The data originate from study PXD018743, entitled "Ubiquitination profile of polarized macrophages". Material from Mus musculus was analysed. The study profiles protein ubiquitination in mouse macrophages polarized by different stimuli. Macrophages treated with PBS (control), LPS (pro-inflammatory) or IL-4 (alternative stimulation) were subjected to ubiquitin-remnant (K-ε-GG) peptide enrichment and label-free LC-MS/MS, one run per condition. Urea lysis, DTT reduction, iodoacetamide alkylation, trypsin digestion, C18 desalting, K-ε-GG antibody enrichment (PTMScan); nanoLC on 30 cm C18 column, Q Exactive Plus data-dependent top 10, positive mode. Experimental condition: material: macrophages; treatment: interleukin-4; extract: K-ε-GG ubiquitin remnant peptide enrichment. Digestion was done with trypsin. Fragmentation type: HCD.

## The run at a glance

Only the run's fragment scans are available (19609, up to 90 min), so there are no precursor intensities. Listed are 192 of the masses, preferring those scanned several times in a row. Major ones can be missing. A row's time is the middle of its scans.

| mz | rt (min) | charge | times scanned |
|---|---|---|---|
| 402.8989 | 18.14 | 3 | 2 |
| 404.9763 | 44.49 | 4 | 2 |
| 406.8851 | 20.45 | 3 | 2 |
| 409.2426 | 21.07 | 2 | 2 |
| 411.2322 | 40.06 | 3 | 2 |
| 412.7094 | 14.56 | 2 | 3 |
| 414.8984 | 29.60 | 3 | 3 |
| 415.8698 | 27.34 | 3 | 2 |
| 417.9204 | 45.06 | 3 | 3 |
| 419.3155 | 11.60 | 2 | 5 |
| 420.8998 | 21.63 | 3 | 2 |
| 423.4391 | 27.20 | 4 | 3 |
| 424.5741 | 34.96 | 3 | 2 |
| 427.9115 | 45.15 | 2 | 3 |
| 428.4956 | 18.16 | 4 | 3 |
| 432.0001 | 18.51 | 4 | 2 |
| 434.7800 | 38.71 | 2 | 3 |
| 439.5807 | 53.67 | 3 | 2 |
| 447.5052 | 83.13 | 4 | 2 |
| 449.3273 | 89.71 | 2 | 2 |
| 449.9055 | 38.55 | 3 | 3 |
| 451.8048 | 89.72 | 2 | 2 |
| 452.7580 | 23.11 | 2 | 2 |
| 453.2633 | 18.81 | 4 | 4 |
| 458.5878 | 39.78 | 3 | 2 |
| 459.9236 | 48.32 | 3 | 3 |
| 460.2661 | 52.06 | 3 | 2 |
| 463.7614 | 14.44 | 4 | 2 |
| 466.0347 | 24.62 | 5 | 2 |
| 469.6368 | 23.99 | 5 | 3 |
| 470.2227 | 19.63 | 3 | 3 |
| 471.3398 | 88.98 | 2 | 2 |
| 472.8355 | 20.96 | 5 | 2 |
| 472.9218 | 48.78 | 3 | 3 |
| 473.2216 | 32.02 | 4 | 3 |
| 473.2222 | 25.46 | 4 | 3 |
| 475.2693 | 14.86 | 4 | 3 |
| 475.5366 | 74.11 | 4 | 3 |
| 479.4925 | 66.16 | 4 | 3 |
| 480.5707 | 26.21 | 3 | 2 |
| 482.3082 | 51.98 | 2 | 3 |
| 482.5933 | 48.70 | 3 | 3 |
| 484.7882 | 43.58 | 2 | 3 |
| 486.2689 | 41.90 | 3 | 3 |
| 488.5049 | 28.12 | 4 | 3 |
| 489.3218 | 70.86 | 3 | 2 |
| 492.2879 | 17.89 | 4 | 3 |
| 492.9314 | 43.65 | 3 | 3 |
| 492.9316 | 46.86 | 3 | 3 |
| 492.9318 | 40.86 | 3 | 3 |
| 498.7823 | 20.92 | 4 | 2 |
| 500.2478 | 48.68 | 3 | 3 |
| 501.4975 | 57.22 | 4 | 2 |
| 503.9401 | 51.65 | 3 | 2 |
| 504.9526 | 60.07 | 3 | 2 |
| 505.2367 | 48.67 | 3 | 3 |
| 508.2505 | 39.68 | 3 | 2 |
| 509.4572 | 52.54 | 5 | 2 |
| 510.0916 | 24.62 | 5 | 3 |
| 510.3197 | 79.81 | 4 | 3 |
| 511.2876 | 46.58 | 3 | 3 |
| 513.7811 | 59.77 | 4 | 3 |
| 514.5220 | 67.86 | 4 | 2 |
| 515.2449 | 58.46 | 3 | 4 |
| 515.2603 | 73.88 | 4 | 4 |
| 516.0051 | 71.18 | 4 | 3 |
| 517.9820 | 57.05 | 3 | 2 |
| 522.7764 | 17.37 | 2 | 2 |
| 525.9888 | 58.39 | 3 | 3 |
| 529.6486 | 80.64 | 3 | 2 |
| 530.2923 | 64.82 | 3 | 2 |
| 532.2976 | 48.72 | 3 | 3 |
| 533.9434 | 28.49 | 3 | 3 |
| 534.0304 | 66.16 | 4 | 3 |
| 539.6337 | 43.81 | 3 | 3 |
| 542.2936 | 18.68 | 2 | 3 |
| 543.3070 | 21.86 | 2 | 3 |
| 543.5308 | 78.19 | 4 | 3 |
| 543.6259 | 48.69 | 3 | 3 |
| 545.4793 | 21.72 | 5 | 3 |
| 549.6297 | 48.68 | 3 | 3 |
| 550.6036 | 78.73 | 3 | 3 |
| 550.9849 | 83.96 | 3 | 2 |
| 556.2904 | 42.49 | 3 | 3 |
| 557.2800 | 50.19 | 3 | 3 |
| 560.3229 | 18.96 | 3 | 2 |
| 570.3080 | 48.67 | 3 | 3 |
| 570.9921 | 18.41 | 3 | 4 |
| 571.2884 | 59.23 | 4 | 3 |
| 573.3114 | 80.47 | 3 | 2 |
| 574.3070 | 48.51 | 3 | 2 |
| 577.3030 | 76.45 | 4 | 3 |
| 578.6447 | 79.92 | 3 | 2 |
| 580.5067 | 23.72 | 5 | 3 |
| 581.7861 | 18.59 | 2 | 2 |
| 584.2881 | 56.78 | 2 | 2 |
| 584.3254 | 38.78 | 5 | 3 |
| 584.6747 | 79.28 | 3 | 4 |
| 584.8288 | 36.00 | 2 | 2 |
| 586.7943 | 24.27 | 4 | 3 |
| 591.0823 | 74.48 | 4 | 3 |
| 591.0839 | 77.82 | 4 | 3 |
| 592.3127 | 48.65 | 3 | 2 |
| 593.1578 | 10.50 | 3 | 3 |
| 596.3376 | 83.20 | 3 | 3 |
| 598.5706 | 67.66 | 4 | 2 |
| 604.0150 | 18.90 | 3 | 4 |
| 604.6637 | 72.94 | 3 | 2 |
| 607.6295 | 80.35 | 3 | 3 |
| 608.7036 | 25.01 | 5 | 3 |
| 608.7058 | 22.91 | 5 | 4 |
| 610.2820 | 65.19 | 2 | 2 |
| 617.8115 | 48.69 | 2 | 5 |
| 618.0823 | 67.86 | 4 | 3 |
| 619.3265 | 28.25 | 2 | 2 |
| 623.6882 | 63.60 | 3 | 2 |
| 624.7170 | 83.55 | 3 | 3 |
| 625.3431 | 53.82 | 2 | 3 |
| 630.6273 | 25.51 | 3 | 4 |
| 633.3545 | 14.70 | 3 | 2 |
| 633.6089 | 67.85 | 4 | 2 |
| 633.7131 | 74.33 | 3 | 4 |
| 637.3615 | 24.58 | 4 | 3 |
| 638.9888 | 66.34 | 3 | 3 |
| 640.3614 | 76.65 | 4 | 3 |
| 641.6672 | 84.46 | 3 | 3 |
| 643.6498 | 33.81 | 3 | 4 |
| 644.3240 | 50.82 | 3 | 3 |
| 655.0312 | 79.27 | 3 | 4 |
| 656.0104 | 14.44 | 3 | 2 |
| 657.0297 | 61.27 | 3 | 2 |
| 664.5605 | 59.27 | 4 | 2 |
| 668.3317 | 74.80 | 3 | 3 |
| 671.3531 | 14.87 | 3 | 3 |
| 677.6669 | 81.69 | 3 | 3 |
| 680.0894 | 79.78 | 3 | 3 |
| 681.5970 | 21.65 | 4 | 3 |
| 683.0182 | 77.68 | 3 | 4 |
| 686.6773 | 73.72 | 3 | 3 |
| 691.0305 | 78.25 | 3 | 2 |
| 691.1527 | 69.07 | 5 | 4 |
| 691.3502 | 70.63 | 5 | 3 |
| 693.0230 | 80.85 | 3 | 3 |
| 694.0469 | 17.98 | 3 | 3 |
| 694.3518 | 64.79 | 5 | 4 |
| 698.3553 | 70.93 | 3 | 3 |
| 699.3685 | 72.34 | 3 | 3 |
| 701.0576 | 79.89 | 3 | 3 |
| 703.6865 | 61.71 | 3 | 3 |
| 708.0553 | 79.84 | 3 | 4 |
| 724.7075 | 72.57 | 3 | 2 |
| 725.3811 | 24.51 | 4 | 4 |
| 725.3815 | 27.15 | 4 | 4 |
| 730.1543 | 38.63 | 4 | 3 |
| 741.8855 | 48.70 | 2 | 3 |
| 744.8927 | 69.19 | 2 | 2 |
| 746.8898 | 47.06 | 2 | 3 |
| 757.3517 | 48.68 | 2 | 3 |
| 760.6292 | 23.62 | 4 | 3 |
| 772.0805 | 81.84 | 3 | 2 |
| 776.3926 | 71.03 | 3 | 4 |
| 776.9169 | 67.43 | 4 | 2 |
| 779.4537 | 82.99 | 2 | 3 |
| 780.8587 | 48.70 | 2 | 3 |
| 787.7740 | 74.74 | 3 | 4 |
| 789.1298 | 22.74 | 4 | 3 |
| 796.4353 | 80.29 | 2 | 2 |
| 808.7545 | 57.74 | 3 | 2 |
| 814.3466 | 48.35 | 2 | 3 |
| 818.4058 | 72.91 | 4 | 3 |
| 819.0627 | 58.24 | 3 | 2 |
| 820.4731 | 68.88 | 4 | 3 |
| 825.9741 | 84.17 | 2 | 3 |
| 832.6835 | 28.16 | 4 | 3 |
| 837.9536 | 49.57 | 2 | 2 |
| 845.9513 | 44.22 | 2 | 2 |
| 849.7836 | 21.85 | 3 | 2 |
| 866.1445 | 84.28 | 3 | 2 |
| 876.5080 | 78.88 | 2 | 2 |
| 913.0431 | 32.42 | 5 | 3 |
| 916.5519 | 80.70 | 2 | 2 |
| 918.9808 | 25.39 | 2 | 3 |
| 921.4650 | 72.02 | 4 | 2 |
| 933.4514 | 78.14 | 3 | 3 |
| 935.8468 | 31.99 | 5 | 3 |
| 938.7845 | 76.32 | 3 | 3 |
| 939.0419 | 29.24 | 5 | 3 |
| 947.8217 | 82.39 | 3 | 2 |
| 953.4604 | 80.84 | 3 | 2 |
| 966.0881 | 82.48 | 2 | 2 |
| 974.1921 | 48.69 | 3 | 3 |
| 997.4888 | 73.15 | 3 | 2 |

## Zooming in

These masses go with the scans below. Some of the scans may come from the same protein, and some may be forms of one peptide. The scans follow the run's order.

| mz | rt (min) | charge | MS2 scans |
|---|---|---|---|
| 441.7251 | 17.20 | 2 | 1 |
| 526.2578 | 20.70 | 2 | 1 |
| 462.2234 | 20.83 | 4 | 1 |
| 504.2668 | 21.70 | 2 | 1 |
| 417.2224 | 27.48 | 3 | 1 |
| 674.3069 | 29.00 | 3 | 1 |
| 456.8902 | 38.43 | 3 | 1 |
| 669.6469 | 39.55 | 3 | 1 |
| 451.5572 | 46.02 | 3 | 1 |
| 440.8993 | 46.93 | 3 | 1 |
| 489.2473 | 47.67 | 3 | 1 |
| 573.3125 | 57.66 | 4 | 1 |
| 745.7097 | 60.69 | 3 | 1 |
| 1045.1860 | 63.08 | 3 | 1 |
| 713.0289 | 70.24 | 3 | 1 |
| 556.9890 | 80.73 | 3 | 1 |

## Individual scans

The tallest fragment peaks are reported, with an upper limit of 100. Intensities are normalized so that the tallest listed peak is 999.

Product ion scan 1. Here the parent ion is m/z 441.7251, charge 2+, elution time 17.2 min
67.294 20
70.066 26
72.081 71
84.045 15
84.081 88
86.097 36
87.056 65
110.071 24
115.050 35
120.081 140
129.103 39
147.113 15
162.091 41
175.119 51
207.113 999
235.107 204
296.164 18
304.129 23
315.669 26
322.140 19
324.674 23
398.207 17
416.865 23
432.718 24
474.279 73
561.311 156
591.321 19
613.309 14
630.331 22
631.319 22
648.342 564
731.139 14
Fragment assignments:
175.119 y1 +R
474.279 y3 +GK(+114.04)
561.311 y4 +S
648.342 y5 +S
324.674 y5(2+)
398.207 y6(2+) +F
235.107 b2 +SF
322.140 b3 +S
630.331 y5-H2O
631.319 y5-NH3
315.669 y5-H2O(2+)
304.129 b3-H2O
207.113 a2
432.718 precursor-H2O(2+)
120.081 imm F
Best hit: SFSSGK(+114.04)R
Certainty: almost certain
Source protein: WD40 repeat-containing protein SMU1 (Smu1, Q3UKJ7)

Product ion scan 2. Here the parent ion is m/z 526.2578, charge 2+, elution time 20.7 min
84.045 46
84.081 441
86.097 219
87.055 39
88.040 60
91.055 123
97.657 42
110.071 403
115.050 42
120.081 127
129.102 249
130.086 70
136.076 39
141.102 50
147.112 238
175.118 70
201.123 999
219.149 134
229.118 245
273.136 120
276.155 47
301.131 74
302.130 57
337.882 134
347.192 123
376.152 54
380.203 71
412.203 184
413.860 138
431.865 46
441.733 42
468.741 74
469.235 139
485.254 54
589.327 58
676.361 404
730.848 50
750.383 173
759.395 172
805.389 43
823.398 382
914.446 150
Fragment assignments:
147.112 y1 +K
276.155 y2 +E
347.192 y3 +A
589.327 y4 +K(+114.04)
676.361 y5 +S
823.398 y6 +M(+15.99)
412.203 y6(2+)
468.741 y7(2+) +L
229.118 b2 +DL
376.152 b3 +M(+15.99)
129.102 y1-H2O
130.086 y1-NH3
759.395 y6-CH4SO
805.389 y6-H2O
380.203 y6-CH4SO(2+)
88.040 a1
201.123 a2
84.045 imm E-H2O
84.081 imm K-NH3
86.097 imm L/I
Best hit: DLM(+15.99)SK(+114.04)AEK
Certainty: almost certain
Source protein: Phosphoglycerate kinase 1 (Pgk1, P09411)

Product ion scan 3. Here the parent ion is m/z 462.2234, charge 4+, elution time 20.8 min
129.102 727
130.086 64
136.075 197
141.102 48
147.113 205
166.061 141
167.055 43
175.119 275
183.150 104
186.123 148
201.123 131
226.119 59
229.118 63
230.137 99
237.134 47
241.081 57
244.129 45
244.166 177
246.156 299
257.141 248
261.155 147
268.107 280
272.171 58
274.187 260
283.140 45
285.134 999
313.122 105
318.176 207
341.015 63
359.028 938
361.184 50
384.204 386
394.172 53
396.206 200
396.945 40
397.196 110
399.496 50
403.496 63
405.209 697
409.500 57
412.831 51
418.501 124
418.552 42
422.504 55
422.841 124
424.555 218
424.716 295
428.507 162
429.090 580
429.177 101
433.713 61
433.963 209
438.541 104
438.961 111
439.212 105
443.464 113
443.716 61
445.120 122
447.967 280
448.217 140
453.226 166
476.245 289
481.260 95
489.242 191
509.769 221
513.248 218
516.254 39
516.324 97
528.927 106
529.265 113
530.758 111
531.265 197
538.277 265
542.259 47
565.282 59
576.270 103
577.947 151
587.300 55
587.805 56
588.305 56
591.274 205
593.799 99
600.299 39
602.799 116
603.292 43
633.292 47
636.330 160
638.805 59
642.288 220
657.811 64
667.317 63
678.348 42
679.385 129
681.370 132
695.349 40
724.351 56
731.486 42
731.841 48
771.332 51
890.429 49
Fragment assignments:
147.113 y1 +K
261.155 y2 +N
318.176 y3 +G
405.209 y4 +S
476.245 y5 +A
591.274 y6 +D
890.429 y8 +GK(+114.04)
509.769 y9(2+) +K
538.277 y10(2+) +G
602.799 y11(2+) +E
667.317 y12(2+) +E
731.841 y13(2+) +E
285.134 b2 +FH
384.204 b3 +V
513.248 b4 +E
642.288 b5 +E
771.332 b6 +E
129.102 y1-H2O
130.086 y1-NH3
244.129 y2-NH3
529.265 y10-H2O(2+)
593.799 y11-H2O(2+)
257.141 a2
Best hit: FHVEEEGKGK(+114.04)DASGNK
Certainty: highly likely
Alternative assignments: FHVEEEGK(+114.04)GKDASGNK (less likely)
Source protein: Phosphoglycerate kinase 1 (Pgk1, P09411)

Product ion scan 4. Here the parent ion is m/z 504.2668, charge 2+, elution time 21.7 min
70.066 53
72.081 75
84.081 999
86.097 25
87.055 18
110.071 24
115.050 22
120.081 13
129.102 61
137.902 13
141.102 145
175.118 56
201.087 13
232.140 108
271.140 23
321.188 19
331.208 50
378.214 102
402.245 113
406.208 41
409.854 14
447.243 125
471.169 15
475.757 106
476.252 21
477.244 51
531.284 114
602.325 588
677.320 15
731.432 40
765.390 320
Fragment assignments:
175.118 y1 +R
232.140 y2 +G
331.208 y3 +V
402.245 y4 +A
531.284 y5 +E
602.325 y6 +A
765.390 y7 +Y
406.208 b2 +K(+114.04)Y
477.244 b3 +A
677.320 b5 +EA
378.214 a2
201.087 internal AE
72.081 imm V
Best hit: K(+114.04)YAEAVGR
Certainty: almost certain
Source protein: Phosphoglycerate kinase 1 (Pgk1, P09411)

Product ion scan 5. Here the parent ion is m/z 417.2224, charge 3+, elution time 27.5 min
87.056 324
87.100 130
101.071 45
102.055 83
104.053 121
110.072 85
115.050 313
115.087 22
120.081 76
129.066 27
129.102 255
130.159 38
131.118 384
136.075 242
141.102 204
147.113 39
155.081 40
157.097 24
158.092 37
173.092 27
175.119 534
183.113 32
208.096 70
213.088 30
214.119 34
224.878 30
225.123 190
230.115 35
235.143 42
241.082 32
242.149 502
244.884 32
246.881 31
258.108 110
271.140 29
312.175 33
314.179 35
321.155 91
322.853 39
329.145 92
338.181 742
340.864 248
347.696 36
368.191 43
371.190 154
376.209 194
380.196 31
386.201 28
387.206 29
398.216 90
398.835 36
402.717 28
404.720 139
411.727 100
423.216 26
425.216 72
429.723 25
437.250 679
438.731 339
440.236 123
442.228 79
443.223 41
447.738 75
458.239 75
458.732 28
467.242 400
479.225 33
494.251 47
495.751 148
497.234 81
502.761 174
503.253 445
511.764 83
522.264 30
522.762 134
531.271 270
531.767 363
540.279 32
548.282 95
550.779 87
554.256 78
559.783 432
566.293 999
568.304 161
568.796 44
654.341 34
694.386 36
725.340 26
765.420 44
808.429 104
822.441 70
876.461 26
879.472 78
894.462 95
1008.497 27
Fragment assignments:
175.119 y1 +R
338.181 y2 +Y
437.250 y3 +V
566.293 y4 +E
808.429 y5 +K(+114.04)
404.720 y5(2+)
879.472 y6 +A
440.236 y6(2+)
1008.497 y7 +E
568.796 y8(2+) +Q
242.149 b2 +IQ
371.190 b3 +E
442.228 b4 +A
158.092 y1-NH3
321.155 y2-NH3
548.282 y4-H2O
495.751 y7-H2O(2+)
559.783 y8-H2O(2+)
225.123 b2-NH3
894.462 b7-H2O
447.738 b7-H2O(2+)
230.115 internal QE-CO
258.108 internal QE
329.145 internal QEA
425.216 internal EAK(+114.04)-H2O
443.223 internal EAK(+114.04)
101.071 imm Q
102.055 imm E
136.075 imm Y
Best hit: IQEAK(+114.04)EVYR
Certainty: almost certain
Source protein: Nicotinamide phosphoribosyltransferase (Nampt, Q99KQ4)

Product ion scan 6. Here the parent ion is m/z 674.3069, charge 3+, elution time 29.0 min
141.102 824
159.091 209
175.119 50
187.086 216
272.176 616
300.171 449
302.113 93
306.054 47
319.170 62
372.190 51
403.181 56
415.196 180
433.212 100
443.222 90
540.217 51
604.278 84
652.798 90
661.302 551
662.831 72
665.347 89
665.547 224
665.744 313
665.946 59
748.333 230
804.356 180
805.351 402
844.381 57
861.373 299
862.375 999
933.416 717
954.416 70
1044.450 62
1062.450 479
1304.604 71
Fragment assignments:
175.119 y1 +R
319.170 y3 +GS
433.212 y4 +N
604.278 y6 +GN
661.302 y7 +G
748.333 y8 +S
805.351 y9 +G
403.181 y9(2+)
862.375 y10 +G
933.416 y11 +A
1062.450 y12 +E
1304.604 y13 +K(+114.04)
652.798 y13(2+)
861.373 y17(2+)
954.416 y18(2+) +W
300.171 b2 +LW
415.196 b3 +D
1044.450 y12-H2O
272.176 a2
302.113 internal WD
372.190 internal K(+114.04)E
443.222 internal K(+114.04)EA
159.091 imm W
Best hit: LWDSSQK(+114.04)EAGGSGGNNGSR
Certainty: almost certain
Source protein: Nucleus accumbens-associated protein 1 (Nacc1, Q7TSZ8)

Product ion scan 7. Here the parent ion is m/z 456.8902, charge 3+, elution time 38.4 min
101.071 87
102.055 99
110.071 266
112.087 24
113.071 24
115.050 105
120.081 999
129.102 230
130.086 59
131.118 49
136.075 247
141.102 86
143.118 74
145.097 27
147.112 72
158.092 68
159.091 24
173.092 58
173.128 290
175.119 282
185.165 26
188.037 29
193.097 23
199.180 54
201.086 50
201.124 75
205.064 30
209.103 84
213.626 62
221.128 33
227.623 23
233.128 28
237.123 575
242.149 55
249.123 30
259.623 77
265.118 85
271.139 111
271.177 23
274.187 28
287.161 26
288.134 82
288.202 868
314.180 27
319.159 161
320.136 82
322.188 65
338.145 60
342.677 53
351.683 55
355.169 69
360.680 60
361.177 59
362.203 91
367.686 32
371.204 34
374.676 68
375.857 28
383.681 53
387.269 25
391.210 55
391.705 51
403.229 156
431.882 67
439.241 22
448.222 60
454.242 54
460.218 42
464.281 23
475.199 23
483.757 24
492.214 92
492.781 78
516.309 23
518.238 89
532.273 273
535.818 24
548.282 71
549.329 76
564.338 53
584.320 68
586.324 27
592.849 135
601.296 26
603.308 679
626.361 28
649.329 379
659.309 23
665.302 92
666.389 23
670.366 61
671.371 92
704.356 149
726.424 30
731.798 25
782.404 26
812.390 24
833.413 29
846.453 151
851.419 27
Fragment assignments:
175.119 y1 +R
288.202 y2 +L
403.229 y3 +D
532.273 y4 +E
603.308 y5 +A
704.356 y6 +T
851.419 y7 +F
314.180 b2 +AK(+114.04)
371.204 b3 +G
518.238 b4 +M(+15.99)
259.623 b4(2+)
665.302 b5 +F
383.681 b6(2+) +T
158.092 y1-NH3
271.177 y2-NH3
833.413 y7-H2O
454.242 b4-CH4SO
374.676 b6-H2O(2+)
102.055 imm E
112.087 imm R-NH3
120.081 imm F
Best hit: AK(+114.04)GM(+15.99)FTAEDLR
Certainty: almost certain
Source protein: V-type proton ATPase subunit F (Atp6v1f, Q9D1K2)

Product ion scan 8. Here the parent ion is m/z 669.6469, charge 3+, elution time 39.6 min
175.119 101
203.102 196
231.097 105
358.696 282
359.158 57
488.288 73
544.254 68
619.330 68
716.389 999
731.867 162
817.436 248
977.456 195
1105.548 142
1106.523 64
Fragment assignments:
175.119 y1 +R
488.288 y3 +AK(+114.04)
619.330 y4 +M
716.389 y5 +P
358.696 y5(2+)
817.436 y6 +T
977.456 y7 +C(+57.02)
231.097 b2 +TE
359.158 b3 +Q
544.254 y8-H2O(2+)
203.102 a2
Best hit: TEQELDSVQC(+57.02)TPMAK(+114.04)R
Certainty: almost certain
Source protein: Nucleus accumbens-associated protein 1 (Nacc1, Q7TSZ8)

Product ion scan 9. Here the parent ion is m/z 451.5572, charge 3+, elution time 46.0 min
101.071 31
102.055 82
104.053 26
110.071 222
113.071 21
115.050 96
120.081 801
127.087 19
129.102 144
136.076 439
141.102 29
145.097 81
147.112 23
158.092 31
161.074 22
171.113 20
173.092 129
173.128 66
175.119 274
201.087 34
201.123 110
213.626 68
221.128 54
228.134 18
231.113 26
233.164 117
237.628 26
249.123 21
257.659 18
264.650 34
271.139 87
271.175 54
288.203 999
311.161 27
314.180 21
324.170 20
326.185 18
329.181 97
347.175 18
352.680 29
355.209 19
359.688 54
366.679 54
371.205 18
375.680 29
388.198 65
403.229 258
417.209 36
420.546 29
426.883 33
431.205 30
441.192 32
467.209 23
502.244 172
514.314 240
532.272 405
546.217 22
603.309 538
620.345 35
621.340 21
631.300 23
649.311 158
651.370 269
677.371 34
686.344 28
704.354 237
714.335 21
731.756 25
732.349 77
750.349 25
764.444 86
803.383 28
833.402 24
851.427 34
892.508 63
Relative to scan 7, the neutral mass is about 16.00 Da lighter. Shared peaks include scan 7's b3, y1, y2, y3, y4, y5, y6 and y7. Moved by the same mass, divided by the ion's charge: that scan's b4 to 502.244, b5 to 649.311, b6(2+) to 375.680.
Fragment assignments:
175.119 y1 +R
288.203 y2 +L
403.229 y3 +D
532.272 y4 +E
603.309 y5 +A
704.354 y6 +T
352.680 y6(2+)
851.427 y7 +F
314.180 b2 +AK(+114.04)
371.205 b3 +G
502.244 b4 +M
649.311 b5 +F
375.680 b6(2+) +T
158.092 y1-NH3
271.175 y2-NH3
686.344 y6-H2O
417.209 y7-H2O(2+)
631.300 b5-H2O
732.349 b6-H2O
366.679 b6-H2O(2+)
803.383 b7-H2O
467.209 b8-NH3(2+)
145.097 internal TA-CO
173.092 internal TA
201.087 internal AE
221.128 internal FT-CO
231.113 internal FT-H2O
249.123 internal FT
431.205 internal K(+114.04)GM
102.055 imm E
104.053 imm M
120.081 imm F
Best hit: AK(+114.04)GMFTAEDLR
Certainty: almost certain
Source protein: V-type proton ATPase subunit F (Atp6v1f, Q9D1K2)

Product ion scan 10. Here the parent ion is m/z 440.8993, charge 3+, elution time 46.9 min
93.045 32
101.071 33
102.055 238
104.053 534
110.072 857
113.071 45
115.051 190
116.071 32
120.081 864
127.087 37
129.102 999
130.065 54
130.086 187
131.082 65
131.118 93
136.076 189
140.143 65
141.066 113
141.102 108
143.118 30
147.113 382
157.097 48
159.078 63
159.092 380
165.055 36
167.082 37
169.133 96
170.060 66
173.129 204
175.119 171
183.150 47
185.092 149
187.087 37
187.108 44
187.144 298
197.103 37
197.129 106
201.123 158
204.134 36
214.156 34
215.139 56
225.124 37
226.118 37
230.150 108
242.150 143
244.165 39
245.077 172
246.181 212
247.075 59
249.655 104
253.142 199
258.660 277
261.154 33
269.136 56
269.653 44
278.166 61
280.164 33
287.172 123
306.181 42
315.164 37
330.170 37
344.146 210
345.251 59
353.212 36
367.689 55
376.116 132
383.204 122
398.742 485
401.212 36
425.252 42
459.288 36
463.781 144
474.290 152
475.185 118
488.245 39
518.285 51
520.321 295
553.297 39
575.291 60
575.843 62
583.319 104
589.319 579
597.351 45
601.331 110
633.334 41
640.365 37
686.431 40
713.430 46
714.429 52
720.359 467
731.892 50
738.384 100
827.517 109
Fragment assignments:
147.113 y1 +K
246.181 y2 +V
345.251 y3 +V
173.129 y3(2+)
474.290 y4 +E
589.319 y5 +D
720.359 y6 +M
159.078 b2 +GT
401.212 b3 +K(+114.04)
488.245 b4 +S
601.331 b5 +L
129.102 y1-H2O
130.086 y1-NH3
141.066 b2-H2O
383.204 b3-H2O
583.319 b5-H2O
131.082 a2
344.146 internal DEV
376.116 internal MDE
475.185 internal MDEV
102.055 imm E
104.053 imm M
Best hit: GTK(+114.04)SLMDEVVK
Certainty: almost certain
Source protein: Phosphoglycerate kinase 1 (Pgk1, P09411)

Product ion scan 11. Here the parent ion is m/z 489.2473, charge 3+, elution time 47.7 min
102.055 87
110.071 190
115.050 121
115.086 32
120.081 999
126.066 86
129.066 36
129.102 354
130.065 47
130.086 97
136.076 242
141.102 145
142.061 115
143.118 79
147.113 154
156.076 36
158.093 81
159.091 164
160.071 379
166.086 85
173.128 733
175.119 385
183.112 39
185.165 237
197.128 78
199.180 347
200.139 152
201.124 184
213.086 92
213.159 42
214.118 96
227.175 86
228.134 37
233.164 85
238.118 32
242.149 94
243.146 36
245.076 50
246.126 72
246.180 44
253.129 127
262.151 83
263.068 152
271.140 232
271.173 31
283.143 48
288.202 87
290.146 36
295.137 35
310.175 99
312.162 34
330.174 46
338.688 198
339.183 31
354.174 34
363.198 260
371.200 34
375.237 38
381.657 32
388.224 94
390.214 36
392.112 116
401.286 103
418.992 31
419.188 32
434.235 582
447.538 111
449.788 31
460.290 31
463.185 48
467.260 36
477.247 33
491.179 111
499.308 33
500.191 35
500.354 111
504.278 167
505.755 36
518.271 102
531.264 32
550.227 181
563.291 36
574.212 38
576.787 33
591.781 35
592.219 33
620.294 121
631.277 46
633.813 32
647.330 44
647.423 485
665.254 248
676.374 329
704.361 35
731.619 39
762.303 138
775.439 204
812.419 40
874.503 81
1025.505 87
Fragment assignments:
175.119 y1 +R
262.151 y2 +S
363.198 y3 +T
434.235 y4 +A
676.374 y5 +K(+114.04)
338.688 y5(2+)
775.439 y6 +V
388.224 y6(2+)
874.503 y7 +V
201.124 b2 +SL
463.185 b4 +M(+15.99)D
158.093 y1-NH3
330.174 y5-NH3(2+)
183.112 b2-H2O
574.212 b5-H2O
173.128 a2
392.112 internal M(+15.99)DE
491.179 internal M(+15.99)DEV
102.055 imm E
Best hit: SLM(+15.99)DEVVK(+114.04)ATSR
Certainty: almost certain
Source protein: Phosphoglycerate kinase 1 (Pgk1, P09411)

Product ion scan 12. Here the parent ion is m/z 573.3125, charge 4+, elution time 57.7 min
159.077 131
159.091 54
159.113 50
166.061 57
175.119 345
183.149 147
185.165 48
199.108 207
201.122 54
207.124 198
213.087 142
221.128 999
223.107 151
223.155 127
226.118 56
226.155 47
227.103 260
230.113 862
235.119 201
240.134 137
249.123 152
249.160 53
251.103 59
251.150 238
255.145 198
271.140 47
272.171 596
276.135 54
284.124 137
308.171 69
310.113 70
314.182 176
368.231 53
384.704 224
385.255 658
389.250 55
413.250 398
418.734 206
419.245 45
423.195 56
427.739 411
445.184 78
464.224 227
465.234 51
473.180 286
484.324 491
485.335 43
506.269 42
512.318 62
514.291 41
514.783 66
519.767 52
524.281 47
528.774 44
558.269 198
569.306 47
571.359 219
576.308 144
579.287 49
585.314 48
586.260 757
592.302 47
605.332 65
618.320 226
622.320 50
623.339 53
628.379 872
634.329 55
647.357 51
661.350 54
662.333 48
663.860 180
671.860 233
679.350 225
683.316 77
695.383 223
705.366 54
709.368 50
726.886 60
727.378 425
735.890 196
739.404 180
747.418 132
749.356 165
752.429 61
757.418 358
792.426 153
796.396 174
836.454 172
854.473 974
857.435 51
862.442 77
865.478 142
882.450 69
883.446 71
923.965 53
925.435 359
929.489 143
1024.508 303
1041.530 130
Fragment assignments:
175.119 y1 +R
272.171 y2 +P
385.255 y3 +I
484.324 y4 +V
571.359 y5 +S
628.379 y6 +G
757.418 y7 +E
854.473 y8 +P
427.739 y8(2+)
473.180 b4
586.260 b5 +L
683.316 b6 +P
796.396 b7 +I
925.435 b8 +E
1024.508 b9 +V
255.145 y2-NH3
368.231 y3-NH3
739.404 y7-H2O
836.454 y8-H2O
418.734 y8-H2O(2+)
251.103 a2
445.184 a4
558.269 a5
199.108 internal PE-CO
223.155 internal HL-CO
227.103 internal PE
251.150 internal HL
284.124 internal PEG
308.171 internal GHL
310.113 internal DGH
314.182 internal K(+114.04)A
413.250 internal VK(+114.04)A
423.195 internal DGHL
512.318 internal VK(+114.04)AV
752.429 internal PIEVK(+114.04)A
Best hit: YDGHLPIEVK(+114.04)AVPEGSVIPR
Certainty: almost certain
Source protein: Nicotinamide phosphoribosyltransferase (Nampt, Q99KQ4)

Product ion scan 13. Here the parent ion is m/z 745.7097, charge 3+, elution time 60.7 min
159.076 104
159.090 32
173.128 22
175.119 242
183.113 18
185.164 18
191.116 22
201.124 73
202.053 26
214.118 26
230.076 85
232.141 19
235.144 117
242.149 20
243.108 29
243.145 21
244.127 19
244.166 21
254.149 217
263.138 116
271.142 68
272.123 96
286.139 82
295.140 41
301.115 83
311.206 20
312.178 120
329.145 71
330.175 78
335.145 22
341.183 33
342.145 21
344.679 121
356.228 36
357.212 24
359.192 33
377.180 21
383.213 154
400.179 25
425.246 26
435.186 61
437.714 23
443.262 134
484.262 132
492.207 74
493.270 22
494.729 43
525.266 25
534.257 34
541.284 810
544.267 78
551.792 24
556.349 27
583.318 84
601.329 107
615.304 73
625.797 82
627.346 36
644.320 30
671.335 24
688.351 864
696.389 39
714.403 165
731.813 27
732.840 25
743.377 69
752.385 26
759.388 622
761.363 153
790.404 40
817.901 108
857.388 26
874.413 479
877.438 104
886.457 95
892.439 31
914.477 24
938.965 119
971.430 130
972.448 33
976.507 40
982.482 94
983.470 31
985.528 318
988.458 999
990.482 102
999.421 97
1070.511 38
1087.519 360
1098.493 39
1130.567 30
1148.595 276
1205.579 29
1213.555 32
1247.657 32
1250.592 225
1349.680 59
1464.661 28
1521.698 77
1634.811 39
Fragment assignments:
175.119 y1 +R
312.178 y2 +H
383.213 y3 +A
484.262 y4 +T
541.284 y5 +G
271.142 y5(2+)
688.351 y6 +F
344.679 y6(2+)
759.388 y7 +A
874.413 y8 +D
437.714 y8(2+)
988.458 y9 +N
494.729 y9(2+)
1087.519 y10 +V
544.267 y10(2+)
1250.592 y11 +Y
625.797 y11(2+)
732.840 y13(2+) +DV
1521.698 y14 +G
761.363 y14(2+)
817.901 y15(2+) +L
938.965 y16(2+) +K(+114.04)
982.482 y17(2+) +S
159.076 b2 +AS
359.192 b4 +LS
601.329 b5 +K(+114.04)
714.403 b6 +L
886.457 b8 +GD
985.528 b9 +V
493.270 b9(2+)
1148.595 b10 +Y
1247.657 b11 +V
857.388 y8-NH3
971.430 y9-NH3
1070.511 y10-NH3
254.149 b3-H2O
341.183 b4-H2O
583.318 b5-H2O
1130.567 b10-H2O
244.166 a3
173.128 internal SL-CO
183.113 internal SL-H2O
201.124 internal SL
214.118 internal VN
230.076 internal ND
235.144 internal VY-CO
263.138 internal VY
272.123 internal GDV
286.139 internal LGD
301.115 internal NDA
329.145 internal VND
330.175 internal SK(+114.04)
356.228 internal K(+114.04)L
377.180 internal YVN
400.179 internal VNDA
435.186 internal GDVY
443.262 internal LSK(+114.04)
492.207 internal YVND
Best hit: ASLSK(+114.04)LGDVYVNDAFGTAHR
Certainty: almost certain
Source protein: Phosphoglycerate kinase 1 (Pgk1, P09411) (or a close relative)

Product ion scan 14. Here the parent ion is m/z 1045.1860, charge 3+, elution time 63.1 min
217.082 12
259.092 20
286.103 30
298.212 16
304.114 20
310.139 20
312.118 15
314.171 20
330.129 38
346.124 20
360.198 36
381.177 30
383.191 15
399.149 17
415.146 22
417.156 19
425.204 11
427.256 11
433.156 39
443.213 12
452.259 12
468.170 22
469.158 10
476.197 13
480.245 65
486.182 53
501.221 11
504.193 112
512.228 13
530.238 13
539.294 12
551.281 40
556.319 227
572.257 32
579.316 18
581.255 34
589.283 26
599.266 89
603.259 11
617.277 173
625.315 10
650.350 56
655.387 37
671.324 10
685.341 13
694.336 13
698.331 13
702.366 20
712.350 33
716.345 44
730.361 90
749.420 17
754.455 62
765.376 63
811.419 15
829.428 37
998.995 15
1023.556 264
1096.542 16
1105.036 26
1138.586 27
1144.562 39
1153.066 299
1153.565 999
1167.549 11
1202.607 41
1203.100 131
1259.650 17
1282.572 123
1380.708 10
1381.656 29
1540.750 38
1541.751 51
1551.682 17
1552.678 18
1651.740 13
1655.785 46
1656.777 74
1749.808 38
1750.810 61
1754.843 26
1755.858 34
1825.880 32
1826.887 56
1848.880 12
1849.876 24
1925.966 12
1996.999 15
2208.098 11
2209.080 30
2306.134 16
Fragment assignments:
360.198 y3 +GQR
556.319 y5 +PV
655.387 y6 +V
754.455 y7 +V
1023.556 y10 +PGD
1138.586 y11 +D
1380.708 y12 +K(+114.04)
1540.750 y13 +C(+57.02)
1655.785 y14 +D
1754.843 y15 +V
1825.880 y16 +A
1153.066 y21(2+)
1202.607 y22(2+) +V
304.114 b3 +SSE
433.156 b4 +E
504.193 b5 +A
617.277 b6 +L
730.361 b7 +I
829.428 b8 +V
539.294 y5-NH3
286.103 b3-H2O
415.146 b4-H2O
486.182 b5-H2O
599.266 b6-H2O
712.350 b7-H2O
811.419 b8-H2O
476.197 a5
589.283 a6
702.366 a7
217.082 internal SE
259.092 internal EE
298.212 internal ALI
310.139 internal PPD
312.118 internal EEA-H2O
314.171 internal EAL
330.129 internal EEA
346.124 internal SEE
381.177 internal PPDA
383.191 internal PDAV
427.256 internal EALI
443.213 internal EEAL
480.245 internal PPDAV
551.281 internal PPDAVA
1541.751 y13 13C
1656.777 y14 13C
1755.858 y15 13C
1826.887 y16 13C
Best hit: SSEEALIVPPDAVAVDC(+57.02)K(+114.04)DPGDVVPVGQR
Certainty: almost certain
Source protein: Integral membrane protein 2B (Itm2b, O89051)

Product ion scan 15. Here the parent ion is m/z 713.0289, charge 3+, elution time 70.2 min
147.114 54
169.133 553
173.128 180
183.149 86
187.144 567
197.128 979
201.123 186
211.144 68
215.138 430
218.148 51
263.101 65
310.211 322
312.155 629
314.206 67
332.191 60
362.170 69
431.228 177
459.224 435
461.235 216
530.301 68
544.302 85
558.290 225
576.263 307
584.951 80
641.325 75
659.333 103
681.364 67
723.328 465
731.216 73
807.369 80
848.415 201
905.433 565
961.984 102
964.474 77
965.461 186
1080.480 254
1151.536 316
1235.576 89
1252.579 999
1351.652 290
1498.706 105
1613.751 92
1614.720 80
Fragment assignments:
147.114 y1 +K
218.148 y2 +A
332.191 y3 +N
461.235 y4 +E
576.263 y5 +D
723.328 y6 +F
362.170 y6(2+)
965.461 y7 +K(+114.04)
1080.480 y8 +D
1151.536 y9 +A
1252.579 y10 +T
1351.652 y11 +V
1498.706 y12 +F
1613.751 y13 +D
807.369 y13(2+)
905.433 y15(2+) +PV
961.984 y16(2+) +L
215.138 b2 +IT
201.123 y2-NH3
1235.576 y10-NH3
197.128 b2-H2O
310.211 b3-H2O
187.144 a2
183.149 internal LP-CO
211.144 internal LP
263.101 internal DF
312.155 internal PVD
459.224 internal PVDF
558.290 internal PVDFV
Best hit: ITLPVDFVTADK(+114.04)FDENAK
Certainty: almost certain
Source protein: Phosphoglycerate kinase 1 (Pgk1, P09411)

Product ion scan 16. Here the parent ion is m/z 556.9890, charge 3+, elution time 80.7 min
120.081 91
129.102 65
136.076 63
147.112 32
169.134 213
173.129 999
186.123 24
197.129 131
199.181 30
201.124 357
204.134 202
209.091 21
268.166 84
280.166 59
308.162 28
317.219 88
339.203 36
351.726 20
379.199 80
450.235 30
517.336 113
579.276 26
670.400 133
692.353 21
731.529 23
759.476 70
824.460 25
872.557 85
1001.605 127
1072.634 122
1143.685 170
Fragment assignments:
147.112 y1 +K
204.134 y2 +G
317.219 y3 +L
517.336 y5 +SL
759.476 y6 +K(+114.04)
872.557 y7 +L
1001.605 y8 +E
1072.634 y9 +A
1143.685 y10 +A
670.400 y12(2+) +PV
201.124 b2 +SL
129.102 y1-H2O
186.123 y2-H2O
173.129 a2
169.134 internal PV-CO
197.129 internal PV
268.166 internal PVA
339.203 internal PVAA
Best hit: SLEPVAAELK(+114.04)SLLGK
Certainty: almost certain
Source protein: Phosphoglycerate kinase 1 (Pgk1, P09411)

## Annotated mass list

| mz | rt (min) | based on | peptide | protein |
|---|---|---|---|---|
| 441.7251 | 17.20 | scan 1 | SFSSGK(+114.04)R | Smu1 |
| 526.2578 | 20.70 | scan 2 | DLM(+15.99)SK(+114.04)AEK | Pgk1 |
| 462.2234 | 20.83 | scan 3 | FHVEEEGKGK(+114.04)DASGNK (site uncertain) | Pgk1 |
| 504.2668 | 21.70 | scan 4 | K(+114.04)YAEAVGR | Pgk1 |
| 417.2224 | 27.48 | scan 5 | IQEAK(+114.04)EVYR | Nampt |
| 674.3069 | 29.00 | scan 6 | LWDSSQK(+114.04)EAGGSGGNNGSR | Nacc1 |
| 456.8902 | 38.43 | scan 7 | AK(+114.04)GM(+15.99)FTAEDLR | Atp6v1f |
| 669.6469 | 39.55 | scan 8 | TEQELDSVQC(+57.02)TPMAK(+114.04)R | Nacc1 |
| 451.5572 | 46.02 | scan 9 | AK(+114.04)GMFTAEDLR | Atp6v1f |
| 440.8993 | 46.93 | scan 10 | GTK(+114.04)SLMDEVVK | Pgk1 |
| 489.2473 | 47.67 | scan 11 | SLM(+15.99)DEVVK(+114.04)ATSR | Pgk1 |
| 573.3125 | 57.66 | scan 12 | YDGHLPIEVK(+114.04)AVPEGSVIPR | Nampt |
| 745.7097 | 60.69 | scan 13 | ASLSK(+114.04)LGDVYVNDAFGTAHR | Pgk1 (or a close relative) |
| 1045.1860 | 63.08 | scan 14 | SSEEALIVPPDAVAVDC(+57.02)K(+114.04)DPGDVVPVGQR | Itm2b |
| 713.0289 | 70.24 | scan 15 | ITLPVDFVTADK(+114.04)FDENAK | Pgk1 |
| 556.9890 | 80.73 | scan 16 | SLEPVAAELK(+114.04)SLLGK | Pgk1 |

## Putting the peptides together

- Scans 2, 3, 4, 10, 11, 13, 15 and 16: 8 peptides of Phosphoglycerate kinase 1 (Pgk1, P09411). These scans cover residues 77-91, 124-139, 152-171, 268-275, 280-297, 323-330 and 351-365 of its 417 residues. 1 of the peptides could also come from a close relative.
- Scans 5 and 12: 2 peptides of Nicotinamide phosphoribosyltransferase (Nampt, Q99KQ4). These scans cover residues 80-88 and 108-127 of its 491 residues.
- Scans 6 and 8: 2 peptides of Nucleus accumbens-associated protein 1 (Nacc1, Q7TSZ8). These scans cover residues 168-202 of its 514 residues.